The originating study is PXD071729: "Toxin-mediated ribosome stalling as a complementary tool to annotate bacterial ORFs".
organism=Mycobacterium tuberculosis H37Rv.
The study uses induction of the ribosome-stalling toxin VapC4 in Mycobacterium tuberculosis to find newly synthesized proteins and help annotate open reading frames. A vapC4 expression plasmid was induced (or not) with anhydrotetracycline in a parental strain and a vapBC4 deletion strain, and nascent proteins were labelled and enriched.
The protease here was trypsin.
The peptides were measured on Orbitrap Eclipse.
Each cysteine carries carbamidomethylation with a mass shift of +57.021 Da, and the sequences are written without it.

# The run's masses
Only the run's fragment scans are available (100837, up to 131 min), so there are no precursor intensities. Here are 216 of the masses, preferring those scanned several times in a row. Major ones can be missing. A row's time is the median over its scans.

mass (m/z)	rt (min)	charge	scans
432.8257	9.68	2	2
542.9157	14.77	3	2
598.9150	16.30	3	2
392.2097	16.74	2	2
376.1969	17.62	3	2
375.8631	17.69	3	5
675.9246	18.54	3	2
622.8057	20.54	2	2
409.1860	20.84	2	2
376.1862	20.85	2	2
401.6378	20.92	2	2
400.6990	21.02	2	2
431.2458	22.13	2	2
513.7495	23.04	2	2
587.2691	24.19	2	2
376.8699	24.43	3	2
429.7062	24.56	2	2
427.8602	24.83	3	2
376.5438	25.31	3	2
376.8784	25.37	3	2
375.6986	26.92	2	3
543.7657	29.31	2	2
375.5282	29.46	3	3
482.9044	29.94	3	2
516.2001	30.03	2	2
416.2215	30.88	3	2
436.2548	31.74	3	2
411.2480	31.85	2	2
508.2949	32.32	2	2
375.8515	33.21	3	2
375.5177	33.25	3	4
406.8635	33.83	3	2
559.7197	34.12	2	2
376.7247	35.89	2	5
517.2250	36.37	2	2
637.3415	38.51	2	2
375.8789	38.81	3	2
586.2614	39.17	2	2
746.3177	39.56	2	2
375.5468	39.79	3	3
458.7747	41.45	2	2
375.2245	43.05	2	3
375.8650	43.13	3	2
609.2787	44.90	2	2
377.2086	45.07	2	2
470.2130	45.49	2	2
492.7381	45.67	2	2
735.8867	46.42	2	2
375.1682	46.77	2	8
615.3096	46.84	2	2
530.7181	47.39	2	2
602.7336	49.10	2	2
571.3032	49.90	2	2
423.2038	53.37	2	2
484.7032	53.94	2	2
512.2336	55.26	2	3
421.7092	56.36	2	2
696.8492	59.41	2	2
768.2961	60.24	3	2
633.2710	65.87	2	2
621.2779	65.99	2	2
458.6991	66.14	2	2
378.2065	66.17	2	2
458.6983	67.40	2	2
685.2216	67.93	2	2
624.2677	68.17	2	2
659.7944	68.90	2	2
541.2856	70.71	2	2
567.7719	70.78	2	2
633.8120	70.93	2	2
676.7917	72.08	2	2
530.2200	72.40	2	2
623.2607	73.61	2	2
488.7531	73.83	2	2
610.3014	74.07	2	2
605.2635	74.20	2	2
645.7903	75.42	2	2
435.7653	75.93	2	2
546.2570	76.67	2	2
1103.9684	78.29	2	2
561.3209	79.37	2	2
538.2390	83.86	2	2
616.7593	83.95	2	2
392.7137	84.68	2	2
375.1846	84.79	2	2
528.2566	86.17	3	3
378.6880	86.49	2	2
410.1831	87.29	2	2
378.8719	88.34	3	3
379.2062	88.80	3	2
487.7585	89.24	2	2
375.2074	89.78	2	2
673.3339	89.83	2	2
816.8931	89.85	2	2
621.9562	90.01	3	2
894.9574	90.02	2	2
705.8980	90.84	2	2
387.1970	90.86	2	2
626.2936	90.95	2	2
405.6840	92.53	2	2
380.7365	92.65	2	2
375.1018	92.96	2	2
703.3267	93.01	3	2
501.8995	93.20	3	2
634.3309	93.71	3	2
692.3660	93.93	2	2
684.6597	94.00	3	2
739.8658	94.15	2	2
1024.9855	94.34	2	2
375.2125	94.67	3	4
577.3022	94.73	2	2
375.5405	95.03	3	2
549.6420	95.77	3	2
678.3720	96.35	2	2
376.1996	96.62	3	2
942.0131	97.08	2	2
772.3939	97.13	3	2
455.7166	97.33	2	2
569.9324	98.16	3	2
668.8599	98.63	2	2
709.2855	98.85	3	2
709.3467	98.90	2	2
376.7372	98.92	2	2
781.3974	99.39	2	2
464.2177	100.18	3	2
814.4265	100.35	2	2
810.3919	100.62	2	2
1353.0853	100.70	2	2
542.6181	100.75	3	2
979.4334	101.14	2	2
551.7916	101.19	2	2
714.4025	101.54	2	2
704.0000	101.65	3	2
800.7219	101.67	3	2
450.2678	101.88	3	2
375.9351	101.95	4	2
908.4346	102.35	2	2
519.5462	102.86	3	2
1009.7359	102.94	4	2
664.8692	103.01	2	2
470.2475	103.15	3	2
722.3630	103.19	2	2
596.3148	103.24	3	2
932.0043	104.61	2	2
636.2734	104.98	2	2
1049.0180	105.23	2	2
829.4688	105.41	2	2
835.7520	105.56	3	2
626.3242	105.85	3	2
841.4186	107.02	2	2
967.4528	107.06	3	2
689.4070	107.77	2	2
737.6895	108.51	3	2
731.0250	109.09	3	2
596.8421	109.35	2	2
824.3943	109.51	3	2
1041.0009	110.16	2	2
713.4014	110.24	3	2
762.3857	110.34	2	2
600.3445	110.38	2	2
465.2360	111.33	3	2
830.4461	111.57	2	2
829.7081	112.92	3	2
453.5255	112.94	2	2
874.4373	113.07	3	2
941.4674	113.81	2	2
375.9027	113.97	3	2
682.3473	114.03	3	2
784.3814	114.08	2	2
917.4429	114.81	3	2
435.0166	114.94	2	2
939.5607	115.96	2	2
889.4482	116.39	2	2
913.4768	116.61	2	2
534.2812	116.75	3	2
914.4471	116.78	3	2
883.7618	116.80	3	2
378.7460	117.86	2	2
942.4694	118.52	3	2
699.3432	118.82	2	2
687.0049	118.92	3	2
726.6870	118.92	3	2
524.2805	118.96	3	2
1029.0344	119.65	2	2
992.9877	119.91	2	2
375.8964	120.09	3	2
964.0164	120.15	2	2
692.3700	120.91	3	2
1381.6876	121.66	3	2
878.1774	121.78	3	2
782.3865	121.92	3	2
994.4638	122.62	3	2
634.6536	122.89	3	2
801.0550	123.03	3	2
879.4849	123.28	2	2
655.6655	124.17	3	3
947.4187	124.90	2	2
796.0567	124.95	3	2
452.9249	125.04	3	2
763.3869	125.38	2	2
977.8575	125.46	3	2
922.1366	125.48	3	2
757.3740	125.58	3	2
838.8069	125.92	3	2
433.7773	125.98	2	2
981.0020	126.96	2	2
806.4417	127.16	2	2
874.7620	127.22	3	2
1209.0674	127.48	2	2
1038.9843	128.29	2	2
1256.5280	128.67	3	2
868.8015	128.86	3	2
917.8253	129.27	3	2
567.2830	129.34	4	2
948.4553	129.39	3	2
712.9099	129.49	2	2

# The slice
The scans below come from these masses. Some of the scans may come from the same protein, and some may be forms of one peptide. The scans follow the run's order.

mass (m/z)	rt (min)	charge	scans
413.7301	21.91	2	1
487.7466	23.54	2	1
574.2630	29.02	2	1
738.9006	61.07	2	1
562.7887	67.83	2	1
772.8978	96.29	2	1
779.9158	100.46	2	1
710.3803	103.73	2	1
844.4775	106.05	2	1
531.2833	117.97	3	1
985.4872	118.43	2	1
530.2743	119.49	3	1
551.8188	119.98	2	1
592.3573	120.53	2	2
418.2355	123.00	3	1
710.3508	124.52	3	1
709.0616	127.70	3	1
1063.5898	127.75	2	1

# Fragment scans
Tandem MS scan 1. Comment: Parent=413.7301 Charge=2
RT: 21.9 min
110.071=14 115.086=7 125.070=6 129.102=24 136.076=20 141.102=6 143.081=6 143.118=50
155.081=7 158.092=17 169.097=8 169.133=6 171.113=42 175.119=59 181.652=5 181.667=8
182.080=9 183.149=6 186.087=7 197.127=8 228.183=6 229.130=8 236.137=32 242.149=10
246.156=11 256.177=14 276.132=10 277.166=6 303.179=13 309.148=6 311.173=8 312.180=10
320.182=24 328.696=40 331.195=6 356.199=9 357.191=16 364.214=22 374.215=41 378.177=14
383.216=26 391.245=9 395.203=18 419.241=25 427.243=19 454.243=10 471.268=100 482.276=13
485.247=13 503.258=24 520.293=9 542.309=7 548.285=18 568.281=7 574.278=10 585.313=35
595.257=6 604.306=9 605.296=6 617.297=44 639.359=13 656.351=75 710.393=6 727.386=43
Matched peaks: 175.119: y1 +R, 246.156: y2 +A, 303.179: y3 +G, 374.215: y4 +A, 471.268: y5 +P, 236.137: y5++, 585.313: y6 +N, 656.351: y7 +A, 727.386: y8 +A, 171.113: b2 +VA, 242.149: b3 +A, 158.092: y1-NH3, 229.130: y2-NH3, 357.191: y4-NH3, 454.243: y5-NH3, 568.281: y6-NH3, 143.118: a2, 115.086: int(AA-CO), 141.102: int(PA-CO), 143.081: int(AA), 169.097: int(PA), 186.087: int(AN)
Leading candidate: VAANPAGAR 0.99
Probably mixed in: RVYESTEQAR (3+), giving 256.177: b2, 419.241: b3, 503.258: y4, 548.285: b4, 604.306: y5

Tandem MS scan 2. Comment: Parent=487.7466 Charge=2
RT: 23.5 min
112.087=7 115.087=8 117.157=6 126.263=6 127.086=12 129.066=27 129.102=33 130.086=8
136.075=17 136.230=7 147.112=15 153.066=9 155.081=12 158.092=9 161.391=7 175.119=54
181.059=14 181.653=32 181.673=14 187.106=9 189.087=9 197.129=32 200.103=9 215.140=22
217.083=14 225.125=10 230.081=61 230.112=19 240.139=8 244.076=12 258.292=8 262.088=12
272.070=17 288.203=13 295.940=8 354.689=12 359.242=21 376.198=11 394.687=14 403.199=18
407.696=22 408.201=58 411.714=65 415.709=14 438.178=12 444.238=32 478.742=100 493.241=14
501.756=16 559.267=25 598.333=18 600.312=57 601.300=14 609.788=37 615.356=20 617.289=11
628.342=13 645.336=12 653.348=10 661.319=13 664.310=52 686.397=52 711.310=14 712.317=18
Matched peaks: 175.119: y1 +R, 288.203: y2 +I, 359.242: y3 +A, 615.356: y5 +QQ, 686.397: y6 +A, 158.092: y1-NH3, 598.333: y5-NH3, 272.070: b2-NH3, 478.742: p-H2O++, 112.087: imm(R-NH3)
Leading candidate: QCAQQAIR 0.99

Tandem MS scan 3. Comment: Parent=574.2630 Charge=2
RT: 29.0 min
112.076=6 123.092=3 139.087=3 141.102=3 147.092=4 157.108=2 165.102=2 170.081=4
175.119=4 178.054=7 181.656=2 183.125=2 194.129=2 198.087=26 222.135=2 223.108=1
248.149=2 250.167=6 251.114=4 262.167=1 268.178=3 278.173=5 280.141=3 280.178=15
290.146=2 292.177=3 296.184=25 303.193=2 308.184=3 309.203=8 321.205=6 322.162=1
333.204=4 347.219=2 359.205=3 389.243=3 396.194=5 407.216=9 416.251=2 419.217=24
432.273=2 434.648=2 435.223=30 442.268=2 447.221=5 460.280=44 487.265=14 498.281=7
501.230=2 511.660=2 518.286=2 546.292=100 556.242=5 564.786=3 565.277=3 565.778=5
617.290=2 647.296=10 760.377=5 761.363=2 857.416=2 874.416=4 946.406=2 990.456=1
Matched peaks: 175.119: y1 +R, 487.265: y4 +PQS, 647.296: y5 +C, 760.377: y6 +L, 874.416: y7 +N, 501.230: b5, 157.108: y1-H2O
Leading candidate: GSENLCPQSR 0.90

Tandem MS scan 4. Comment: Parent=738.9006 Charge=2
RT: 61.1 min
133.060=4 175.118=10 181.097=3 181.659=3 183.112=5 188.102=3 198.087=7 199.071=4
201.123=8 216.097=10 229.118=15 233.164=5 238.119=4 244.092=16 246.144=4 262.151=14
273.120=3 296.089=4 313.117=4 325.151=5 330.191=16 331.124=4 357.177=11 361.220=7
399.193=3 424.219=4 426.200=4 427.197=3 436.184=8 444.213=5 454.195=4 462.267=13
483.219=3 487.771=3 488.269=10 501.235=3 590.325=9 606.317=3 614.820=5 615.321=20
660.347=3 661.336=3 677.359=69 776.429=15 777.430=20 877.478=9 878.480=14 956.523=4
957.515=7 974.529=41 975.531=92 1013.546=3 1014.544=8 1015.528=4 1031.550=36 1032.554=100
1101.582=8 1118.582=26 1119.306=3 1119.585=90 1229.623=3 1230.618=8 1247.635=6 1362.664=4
Matched peaks: none
Leading candidate: no peptide assigned
Part of the spectrum fits: LDQSGPTVSQTVSR (2+), giving 175.118: y1, 229.118: b2, 262.151: y2, 357.177: b3, 361.220: y3, 462.267: y4, 590.325: y5, 677.359: y6, 776.429: y7, 877.478: y8, 974.529: y9, 1031.550: y10, 1118.582: y11

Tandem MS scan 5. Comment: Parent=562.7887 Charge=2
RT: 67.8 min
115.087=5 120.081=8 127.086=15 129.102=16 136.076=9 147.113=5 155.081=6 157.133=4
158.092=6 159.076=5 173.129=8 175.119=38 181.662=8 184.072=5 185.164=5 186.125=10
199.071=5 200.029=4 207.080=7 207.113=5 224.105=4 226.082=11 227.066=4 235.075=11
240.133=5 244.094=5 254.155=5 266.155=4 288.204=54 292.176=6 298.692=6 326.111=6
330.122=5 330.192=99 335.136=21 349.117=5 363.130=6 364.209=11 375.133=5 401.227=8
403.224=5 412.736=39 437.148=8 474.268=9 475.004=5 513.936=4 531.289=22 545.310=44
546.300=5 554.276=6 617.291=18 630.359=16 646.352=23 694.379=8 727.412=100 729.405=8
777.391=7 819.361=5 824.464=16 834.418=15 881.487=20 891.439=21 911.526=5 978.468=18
Matched peaks: 175.119: y1 +R, 288.204: y2 +L, 531.289: y4 +NE, 630.359: y5 +V, 727.412: y6 +P, 364.209: y6++, 824.464: y7 +P, 412.736: y7++, 881.487: y8 +G, 244.094: b2 +EN, 158.092: y1-NH3, 226.082: b2-H2O, 227.066: b2-NH3, 819.361: b8-H2O, 554.276: p-NH3++, 127.086: int(GP-CO), 155.081: int(GP)
Leading candidate: ENGPPVNELR 0.99

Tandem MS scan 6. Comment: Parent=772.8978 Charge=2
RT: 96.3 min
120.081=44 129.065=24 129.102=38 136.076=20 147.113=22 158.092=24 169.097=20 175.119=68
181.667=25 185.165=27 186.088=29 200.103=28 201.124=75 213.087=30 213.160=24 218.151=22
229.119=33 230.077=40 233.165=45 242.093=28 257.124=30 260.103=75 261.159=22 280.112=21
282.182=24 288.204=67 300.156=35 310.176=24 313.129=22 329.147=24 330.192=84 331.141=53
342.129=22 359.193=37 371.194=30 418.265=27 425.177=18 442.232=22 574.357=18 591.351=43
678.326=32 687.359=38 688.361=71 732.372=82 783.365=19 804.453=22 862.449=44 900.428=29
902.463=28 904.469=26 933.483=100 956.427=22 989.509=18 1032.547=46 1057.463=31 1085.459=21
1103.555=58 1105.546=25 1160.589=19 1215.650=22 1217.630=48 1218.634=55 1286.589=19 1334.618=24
Matched peaks: 175.119: y1 +R, 678.326: y6, 862.449: y8 +AI, 933.483: y9 +A, 1032.547: y10 +V, 1217.630: y12 +GQ, 129.065: b2 +AG, 200.103: b3 +A, 158.092: y1-NH3, 1218.634: y12 13C
Leading candidate: AGAQGQVAAITEAAMR 0.99
Probably mixed in: DIAAAVGVEQPAIYK (2+), giving 147.113: y1, 229.119: b2, 300.156: b3, 310.176: y2, 371.194: b4, 442.232: b5, 591.351: y5

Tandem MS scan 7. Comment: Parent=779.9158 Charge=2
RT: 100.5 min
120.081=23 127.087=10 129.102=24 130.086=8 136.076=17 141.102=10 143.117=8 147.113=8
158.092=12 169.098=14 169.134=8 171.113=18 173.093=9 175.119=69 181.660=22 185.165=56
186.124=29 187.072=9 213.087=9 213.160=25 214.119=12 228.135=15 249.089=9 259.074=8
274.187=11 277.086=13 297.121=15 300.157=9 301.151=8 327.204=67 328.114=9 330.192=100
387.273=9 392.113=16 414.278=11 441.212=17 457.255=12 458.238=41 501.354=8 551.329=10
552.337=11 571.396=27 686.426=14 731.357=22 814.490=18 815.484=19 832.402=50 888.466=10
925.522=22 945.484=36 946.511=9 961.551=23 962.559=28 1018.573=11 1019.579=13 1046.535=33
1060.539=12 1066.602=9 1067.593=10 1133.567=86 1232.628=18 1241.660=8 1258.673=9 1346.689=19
Matched peaks: 175.119: y1 +R, 458.238: y4 +PAD, 731.357: y6 +CL, 832.402: y7 +T, 945.484: y8 +I, 1046.535: y9 +T, 1133.567: y10 +S, 1232.628: y11 +V, 1346.689: y12 +N, 213.160: b2 +VI, 327.204: b3 +N, 158.092: y1-NH3, 441.212: y4-NH3, 185.165: a2, 141.102: int(PA-CO), 169.098: int(PA), 186.124: int(NV-CO), 187.072: int(AD), 214.119: int(NV), 228.135: int(IN), 301.151: int(NVS)
Leading candidate: VINVSTITCLPADR 0.99

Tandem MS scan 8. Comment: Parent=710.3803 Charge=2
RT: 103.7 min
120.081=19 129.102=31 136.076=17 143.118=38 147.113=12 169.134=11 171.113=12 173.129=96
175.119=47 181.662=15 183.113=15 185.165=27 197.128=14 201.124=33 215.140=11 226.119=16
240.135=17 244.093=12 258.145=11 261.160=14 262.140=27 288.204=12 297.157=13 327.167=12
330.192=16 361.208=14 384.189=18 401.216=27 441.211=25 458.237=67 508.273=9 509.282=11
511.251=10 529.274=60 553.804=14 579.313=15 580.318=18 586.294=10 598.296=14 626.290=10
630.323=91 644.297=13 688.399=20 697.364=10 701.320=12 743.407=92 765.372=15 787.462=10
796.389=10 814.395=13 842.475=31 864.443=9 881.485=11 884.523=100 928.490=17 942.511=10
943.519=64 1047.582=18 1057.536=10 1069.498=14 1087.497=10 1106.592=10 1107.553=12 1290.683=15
Matched peaks: 175.119: y1 +R, 288.204: y2 +L, 688.399: y6, 787.462: y7 +V, 884.523: y8 +P, 1047.582: y9 +Y, 171.113: b2 +GI, 258.145: b3 +S, 240.135: b3-H2O, 143.118: a2, 136.076: imm(Y)
Leading candidate: GISDYPVTGLELR 0.99
Probably mixed in: EKEAADGIEGSVTVLTAGPER (3+), giving 401.216: y3, 458.237: y4, 529.274: y5, 630.323: y6, 743.407: y7, 814.395: b8, 842.475: y8, 943.519: y9, 1087.497: b11

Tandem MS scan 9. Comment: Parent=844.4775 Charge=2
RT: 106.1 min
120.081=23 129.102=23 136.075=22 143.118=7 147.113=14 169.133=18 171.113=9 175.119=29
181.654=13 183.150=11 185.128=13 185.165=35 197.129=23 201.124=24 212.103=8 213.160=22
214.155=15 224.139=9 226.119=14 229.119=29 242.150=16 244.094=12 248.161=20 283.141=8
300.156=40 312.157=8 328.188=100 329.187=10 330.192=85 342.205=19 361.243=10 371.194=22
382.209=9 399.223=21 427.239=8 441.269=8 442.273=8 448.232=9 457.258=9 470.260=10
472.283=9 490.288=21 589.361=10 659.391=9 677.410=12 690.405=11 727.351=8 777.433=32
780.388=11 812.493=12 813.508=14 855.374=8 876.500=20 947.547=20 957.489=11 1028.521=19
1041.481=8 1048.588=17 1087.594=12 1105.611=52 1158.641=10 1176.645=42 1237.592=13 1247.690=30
Matched peaks: 147.113: y1 +K, 248.161: y2 +T, 361.243: y3 +L, 490.288: y4 +E, 589.361: y5 +V, 690.405: y6 +T, 777.433: y7 +S, 876.500: y8 +V, 947.547: y9 +A, 1048.588: y10 +T, 1105.611: y11 +G, 1176.645: y12 +A, 1247.690: y13 +A, 213.160: b2 +VL, 328.188: b3 +D, 441.269: b4 +L, 129.102: y1-H2O, 472.283: y4-H2O, 1087.594: y11-H2O, 1158.641: y12-H2O, 185.165: a2, 143.118: int(AV-CO), 171.113: int(AV), 185.128: int(LA), 201.124: int(TV), 229.119: int(LD), 300.156: int(DLA), 342.205: int(LDL), 371.194: int(DLAA)
Leading candidate: VLDLAAGTAVSTVELTK 0.99

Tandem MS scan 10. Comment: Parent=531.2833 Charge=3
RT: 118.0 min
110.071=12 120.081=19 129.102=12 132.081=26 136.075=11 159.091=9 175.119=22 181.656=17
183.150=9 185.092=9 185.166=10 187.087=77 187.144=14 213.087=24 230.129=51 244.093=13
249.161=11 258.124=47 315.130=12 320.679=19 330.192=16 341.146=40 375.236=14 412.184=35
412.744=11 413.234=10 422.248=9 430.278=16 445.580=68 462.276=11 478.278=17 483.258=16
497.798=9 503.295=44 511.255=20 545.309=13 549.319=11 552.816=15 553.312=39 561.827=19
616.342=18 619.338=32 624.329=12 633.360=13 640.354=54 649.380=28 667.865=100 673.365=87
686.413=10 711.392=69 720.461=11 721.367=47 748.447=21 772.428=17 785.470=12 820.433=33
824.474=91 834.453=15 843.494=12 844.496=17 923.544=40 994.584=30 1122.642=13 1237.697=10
Matched peaks: 175.119: y1 +R, 375.236: y3 +IS, 503.295: y4 +Q, 640.354: y5 +H, 320.679: y5++, 711.392: y6 +A, 824.474: y7 +L, 412.744: y7++, 923.544: y8 +V, 462.276: y8++, 994.584: y9 +A, 497.798: y9++, 1122.642: y10 +Q, 561.827: y10++, 619.338: y11++ +D, 667.865: y12++ +P, 445.580: y12+++, 258.124: b2 +AW, 552.816: y10-H2O++, 553.312: y10-NH3++, 230.129: a2, 185.092: int(PD-CO), 213.087: int(PD), 244.093: int(DQ), 315.130: int(DQA), 341.146: int(PDQ), 412.184: int(PDQA), 511.255: int(PDQAV), 110.071: imm(H), 159.091: imm(W)
Leading candidate: AWPDQAVLAHQISR 0.99

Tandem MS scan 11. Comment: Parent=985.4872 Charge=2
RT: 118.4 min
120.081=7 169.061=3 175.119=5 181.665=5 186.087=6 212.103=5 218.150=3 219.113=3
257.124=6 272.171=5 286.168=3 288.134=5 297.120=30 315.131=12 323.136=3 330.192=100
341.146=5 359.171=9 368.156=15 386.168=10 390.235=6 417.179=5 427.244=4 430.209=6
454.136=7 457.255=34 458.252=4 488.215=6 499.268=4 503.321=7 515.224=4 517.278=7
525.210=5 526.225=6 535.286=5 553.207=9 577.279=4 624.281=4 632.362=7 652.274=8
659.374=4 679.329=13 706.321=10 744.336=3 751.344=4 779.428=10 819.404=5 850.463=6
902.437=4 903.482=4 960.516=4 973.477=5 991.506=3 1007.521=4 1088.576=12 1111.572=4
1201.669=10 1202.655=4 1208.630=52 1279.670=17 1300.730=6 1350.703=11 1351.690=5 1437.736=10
Matched peaks: 218.150: y2 +AK, 390.235: y4 +TA, 503.321: y5 +L, 632.362: y6 +E, 779.428: y7 +F, 850.463: y8 +A, 499.268: y9++ +F, 1111.572: y10 +N, 1208.630: y11 +P, 1279.670: y12 +A, 1350.703: y13 +A, 1437.736: y14 +S, 315.131: b3 +EGQ, 386.168: b4 +A, 169.061: b2-H2O, 297.120: b3-H2O, 368.156: b4-H2O, 515.224: b5-H2O, 744.336: b8-H2O, 257.124: int(GQA), 359.171: int(PNF), 430.209: int(APNF), 577.279: int(PNFAF), 706.321: int(PNFAFE), 120.081: imm(F)
Leading candidate: EGQAFSAAPNFAFELTAAK 0.99

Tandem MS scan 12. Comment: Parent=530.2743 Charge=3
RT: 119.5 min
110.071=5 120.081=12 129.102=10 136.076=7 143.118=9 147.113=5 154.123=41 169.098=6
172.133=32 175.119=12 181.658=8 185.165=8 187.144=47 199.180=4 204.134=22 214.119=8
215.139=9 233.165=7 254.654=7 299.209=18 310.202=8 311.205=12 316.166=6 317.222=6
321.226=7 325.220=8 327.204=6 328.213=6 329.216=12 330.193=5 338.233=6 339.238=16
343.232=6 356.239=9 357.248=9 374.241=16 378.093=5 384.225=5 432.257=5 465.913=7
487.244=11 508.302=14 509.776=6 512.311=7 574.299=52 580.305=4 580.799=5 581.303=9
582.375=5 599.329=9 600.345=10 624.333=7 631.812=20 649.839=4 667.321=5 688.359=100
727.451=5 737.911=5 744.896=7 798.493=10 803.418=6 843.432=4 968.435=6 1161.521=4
Matched peaks: 175.119: y1 +R, 508.302: y4 +PVH, 254.654: y4++, 968.435: b9, 110.071: imm(H)
Leading candidate: TDLHVTEGDLPVHR 0.60

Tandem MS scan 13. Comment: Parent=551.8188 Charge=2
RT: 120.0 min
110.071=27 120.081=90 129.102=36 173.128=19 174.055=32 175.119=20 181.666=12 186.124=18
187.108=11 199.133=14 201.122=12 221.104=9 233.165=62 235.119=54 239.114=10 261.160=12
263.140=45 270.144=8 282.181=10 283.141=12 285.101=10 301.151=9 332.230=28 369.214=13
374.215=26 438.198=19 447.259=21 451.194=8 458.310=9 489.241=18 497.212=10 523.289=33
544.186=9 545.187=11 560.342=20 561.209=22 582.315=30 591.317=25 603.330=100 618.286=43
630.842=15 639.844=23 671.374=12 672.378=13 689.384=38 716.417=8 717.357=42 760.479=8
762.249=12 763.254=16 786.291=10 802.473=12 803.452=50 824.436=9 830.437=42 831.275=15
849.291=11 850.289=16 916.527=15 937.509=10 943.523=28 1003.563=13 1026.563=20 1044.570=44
Matched peaks: 175.119: y1 +R, 603.330: y5, 716.417: y6 +I, 803.452: y7 +S, 916.527: y8 +L, 1003.563: y9 +S, 187.108: b2 +VS, 489.241: y4-NH3, 282.181: b3-H2O, 369.214: b4-H2O
Leading candidate: VSLSIPSMLR 0.99
Probably mixed in: FIDPHTILVEDQAR (3+), giving 261.160: b2, 374.215: y3, 618.286: y5, 717.357: y6, 824.436: b7, 830.437: y7, 943.523: y8, 1044.570: y9

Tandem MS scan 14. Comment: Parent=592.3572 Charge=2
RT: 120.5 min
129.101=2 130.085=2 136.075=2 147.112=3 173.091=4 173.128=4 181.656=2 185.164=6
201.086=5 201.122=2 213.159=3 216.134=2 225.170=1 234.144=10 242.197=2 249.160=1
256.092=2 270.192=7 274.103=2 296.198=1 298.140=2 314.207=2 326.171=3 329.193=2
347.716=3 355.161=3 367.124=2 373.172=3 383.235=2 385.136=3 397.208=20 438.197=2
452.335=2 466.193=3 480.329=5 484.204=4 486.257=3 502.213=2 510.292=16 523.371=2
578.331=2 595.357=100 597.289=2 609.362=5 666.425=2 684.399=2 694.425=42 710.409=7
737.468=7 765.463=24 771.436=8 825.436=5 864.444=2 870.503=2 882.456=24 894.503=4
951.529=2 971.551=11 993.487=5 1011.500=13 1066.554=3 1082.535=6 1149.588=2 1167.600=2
Matched peaks: 329.193: y3 +GPR, 684.399: y6 +ELL, 771.436: y7 +S, 870.503: y8 +V, 971.551: y9 +T, 213.159: b2 +LV, 314.207: b3 +T, 296.198: b3-H2O, 185.164: a2
Leading candidate: LVTVSELLGPR 0.90
Probably mixed in: RIPLDVAEGDTVIYSK (3+), giving 147.112: y1, 234.144: y2, 270.192: b2, 397.208: y3, 480.329: b4, 510.292: y4, 595.357: b5, 609.362: y5, 694.425: b6, 710.409: y6, 765.463: b7, 825.436: y7, 882.456: y8, 894.503: b8, 951.529: b9, 1011.500: y9, 1066.554: b10, 1082.535: y10, 1167.600: b11

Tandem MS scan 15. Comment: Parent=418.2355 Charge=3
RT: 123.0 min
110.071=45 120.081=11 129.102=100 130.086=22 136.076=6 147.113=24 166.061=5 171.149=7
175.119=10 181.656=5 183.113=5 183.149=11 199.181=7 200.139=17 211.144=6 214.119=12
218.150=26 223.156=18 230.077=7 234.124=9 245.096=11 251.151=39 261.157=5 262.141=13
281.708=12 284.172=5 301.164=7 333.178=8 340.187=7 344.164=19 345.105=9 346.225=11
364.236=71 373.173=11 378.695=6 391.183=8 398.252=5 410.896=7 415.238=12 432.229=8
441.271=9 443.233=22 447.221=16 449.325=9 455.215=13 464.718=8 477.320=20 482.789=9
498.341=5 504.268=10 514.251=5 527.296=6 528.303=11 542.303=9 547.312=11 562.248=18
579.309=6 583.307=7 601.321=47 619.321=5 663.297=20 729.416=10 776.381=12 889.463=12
Matched peaks: 147.113: y1 +K, 218.150: y2 +A, 333.178: y3 +D, 447.221: y4 +N, 562.248: y5 +D, 663.297: y6 +T, 776.381: y7 +L, 889.463: y8 +I, 364.236: b3 +LLH, 477.320: b4 +I, 129.102: y1-H2O, 130.086: y1-NH3, 199.181: a2, 449.325: a4, 345.105: int(DND), 110.071: imm(H)
Leading candidate: LLHILTDNDAK 0.95; alternatively LHLILTDNDAK 0.05
These differ by one swap of neighbours.
Probably mixed in: AKVNIKPLEDK (3+), giving 200.139: b2, 262.141: y2, 391.183: y3, 504.268: y4, 601.321: y5, 729.416: y6

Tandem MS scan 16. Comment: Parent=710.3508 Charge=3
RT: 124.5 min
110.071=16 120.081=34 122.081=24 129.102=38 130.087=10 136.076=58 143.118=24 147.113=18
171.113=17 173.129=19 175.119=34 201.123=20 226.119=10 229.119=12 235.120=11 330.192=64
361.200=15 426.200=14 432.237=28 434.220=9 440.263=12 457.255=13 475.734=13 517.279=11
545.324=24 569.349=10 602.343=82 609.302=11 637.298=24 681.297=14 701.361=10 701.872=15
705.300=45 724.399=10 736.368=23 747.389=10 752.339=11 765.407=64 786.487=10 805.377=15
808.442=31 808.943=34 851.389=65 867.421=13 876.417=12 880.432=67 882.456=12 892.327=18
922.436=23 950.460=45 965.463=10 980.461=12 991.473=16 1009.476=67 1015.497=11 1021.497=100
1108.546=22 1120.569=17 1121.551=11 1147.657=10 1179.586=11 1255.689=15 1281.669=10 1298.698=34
Matched peaks: 175.119: y1 +R, 361.200: y2 +W, 432.237: y3 +A, 545.324: y4 +L, 602.343: y5 +G, 765.407: y6 +Y, 880.432: y7 +D, 1009.476: y8 +E, 1108.546: y9 +V, 1179.586: y10 +A, 1015.497: y18++, 171.113: b2 +VA, 637.298: b6, 736.368: b7 +V, 851.389: b8 +D, 426.200: b8++, 950.460: b9 +V, 475.734: b9++, 1021.497: b10 +A, 1120.569: b11 +V, 991.473: y8-H2O, 143.118: a2, 609.302: a6, 201.123: int(VE-CO), 229.119: int(VE), 110.071: imm(H), 136.076: imm(Y)
Leading candidate: VAAEEHVDVAVEDYGLAWR 0.99

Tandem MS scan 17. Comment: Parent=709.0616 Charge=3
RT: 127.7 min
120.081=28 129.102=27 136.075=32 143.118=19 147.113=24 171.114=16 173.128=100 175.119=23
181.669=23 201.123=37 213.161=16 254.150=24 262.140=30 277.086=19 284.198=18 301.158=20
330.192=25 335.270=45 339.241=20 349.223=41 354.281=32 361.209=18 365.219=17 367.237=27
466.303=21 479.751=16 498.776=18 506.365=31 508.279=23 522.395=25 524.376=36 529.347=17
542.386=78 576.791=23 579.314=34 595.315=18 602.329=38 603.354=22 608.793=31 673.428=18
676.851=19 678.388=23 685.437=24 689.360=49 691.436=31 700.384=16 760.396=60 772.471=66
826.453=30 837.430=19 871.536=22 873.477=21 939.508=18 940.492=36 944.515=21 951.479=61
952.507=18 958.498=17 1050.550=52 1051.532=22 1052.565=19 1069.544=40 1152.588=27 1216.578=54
Matched peaks: 175.119: y1 +R, 529.347: y5, 685.437: y7 +GV, 772.471: y8 +S, 871.536: y9 +V, 213.161: b2 +LV, 284.198: b3 +A, 466.303: b5-H2O, 136.075: imm(Y)
Leading candidate: LVALSGTSYAAGYVSGVAALVR 0.85
Probably mixed in: TVM(ox)ENFVAFVDK (2+), giving 147.113: y1, 201.123: b2, 262.140: y2, 361.209: y3, 508.279: y4, 579.314: y5, 678.388: y6

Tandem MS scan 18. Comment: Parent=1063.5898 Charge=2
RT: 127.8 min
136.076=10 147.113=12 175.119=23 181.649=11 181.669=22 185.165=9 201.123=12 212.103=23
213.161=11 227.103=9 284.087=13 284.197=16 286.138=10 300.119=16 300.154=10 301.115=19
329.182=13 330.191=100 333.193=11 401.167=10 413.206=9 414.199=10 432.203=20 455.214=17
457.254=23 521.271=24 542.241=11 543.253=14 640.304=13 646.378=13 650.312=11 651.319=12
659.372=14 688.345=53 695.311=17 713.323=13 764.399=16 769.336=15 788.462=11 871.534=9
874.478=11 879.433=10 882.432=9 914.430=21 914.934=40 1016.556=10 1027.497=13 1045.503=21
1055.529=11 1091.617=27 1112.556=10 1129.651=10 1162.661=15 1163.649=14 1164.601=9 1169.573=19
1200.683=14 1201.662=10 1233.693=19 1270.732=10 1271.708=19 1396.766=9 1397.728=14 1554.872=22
Matched peaks: 175.119: y1 +R, 871.534: y9, 1091.617: y11 +GY, 1162.661: y12 +A, 1233.693: y13 +A, 1396.766: y14 +Y, 213.161: b2 +LV, 284.197: b3 +A, 185.165: a2, 136.076: imm(Y)
Leading candidate: LVALSGTSYAAGYVSGVAALVR as its M+1 isotope 0.90

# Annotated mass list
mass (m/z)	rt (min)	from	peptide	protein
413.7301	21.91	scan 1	VAANPAGAR	Possible glycosyl hydrolase (O53444)
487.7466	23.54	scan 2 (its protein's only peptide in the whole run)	QCAQQAIR	nusA (rests on one peptide)
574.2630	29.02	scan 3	GSENLCPQSR	adhA
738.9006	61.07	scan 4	not assigned	-
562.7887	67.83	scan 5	ENGPPVNELR	Possible glycosyl hydrolase (O53444)
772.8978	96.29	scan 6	AGAQGQVAAITEAAMR	serB2
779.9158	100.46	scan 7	VINVSTITCLPADR	mycP3
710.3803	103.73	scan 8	GISDYPVTGLELR	serB2
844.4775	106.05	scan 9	VLDLAAGTAVSTVELTK	menG
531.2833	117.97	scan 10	AWPDQAVLAHQISR	menG
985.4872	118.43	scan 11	EGQAFSAAPNFAFELTAAK	fadD23
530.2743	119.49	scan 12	TDLHVTEGDLPVHR (uncertain)	adhA, if the peptide is right
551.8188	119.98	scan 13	VSLSIPSMLR	fadD23
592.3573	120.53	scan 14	LVTVSELLGPR	Possible glycosyl hydrolase (O53444)
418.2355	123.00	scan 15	LLHILTDNDAK	Possible glycosyl hydrolase (O53444)
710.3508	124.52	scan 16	VAAEEHVDVAVEDYGLAWR	serB2
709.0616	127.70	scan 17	LVALSGTSYAAGYVSGVAALVR	mycP3
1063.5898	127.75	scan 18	LVALSGTSYAAGYVSGVAALVR as its M+1 isotope	mycP3

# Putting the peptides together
- Scans 1, 5, 14 and 15: 4 peptides of Possible glycosyl hydrolase (Rv1096, O53444). These scans cover residues 64-74, 84-92, 223-233 and 243-252 of its 291 residues.
- Scans 6, 8 and 16: 3 peptides of Phosphoserine phosphatase SerB2 (serB2, O53289). These scans cover residues 129-141, 159-177 and 203-218 of its 409 residues.
- Scans 7, 17 and 18: 2 peptides of Mycosin-3 (mycP3, O53695). These scans cover residues 197-210 and 335-356 of its 461 residues.
- Scans 9 and 10: 2 peptides of Demethylmenaquinone methyltransferase (menG, P9WFR3). These scans cover residues 55-71 and 191-204 of its 234 residues.
- Scans 11 and 13: 2 peptides of Long-chain-fatty-acid--AMP ligase FadD23 (fadD23, P9WQ47). These scans cover residues 2-11 and 261-279 of its 584 residues.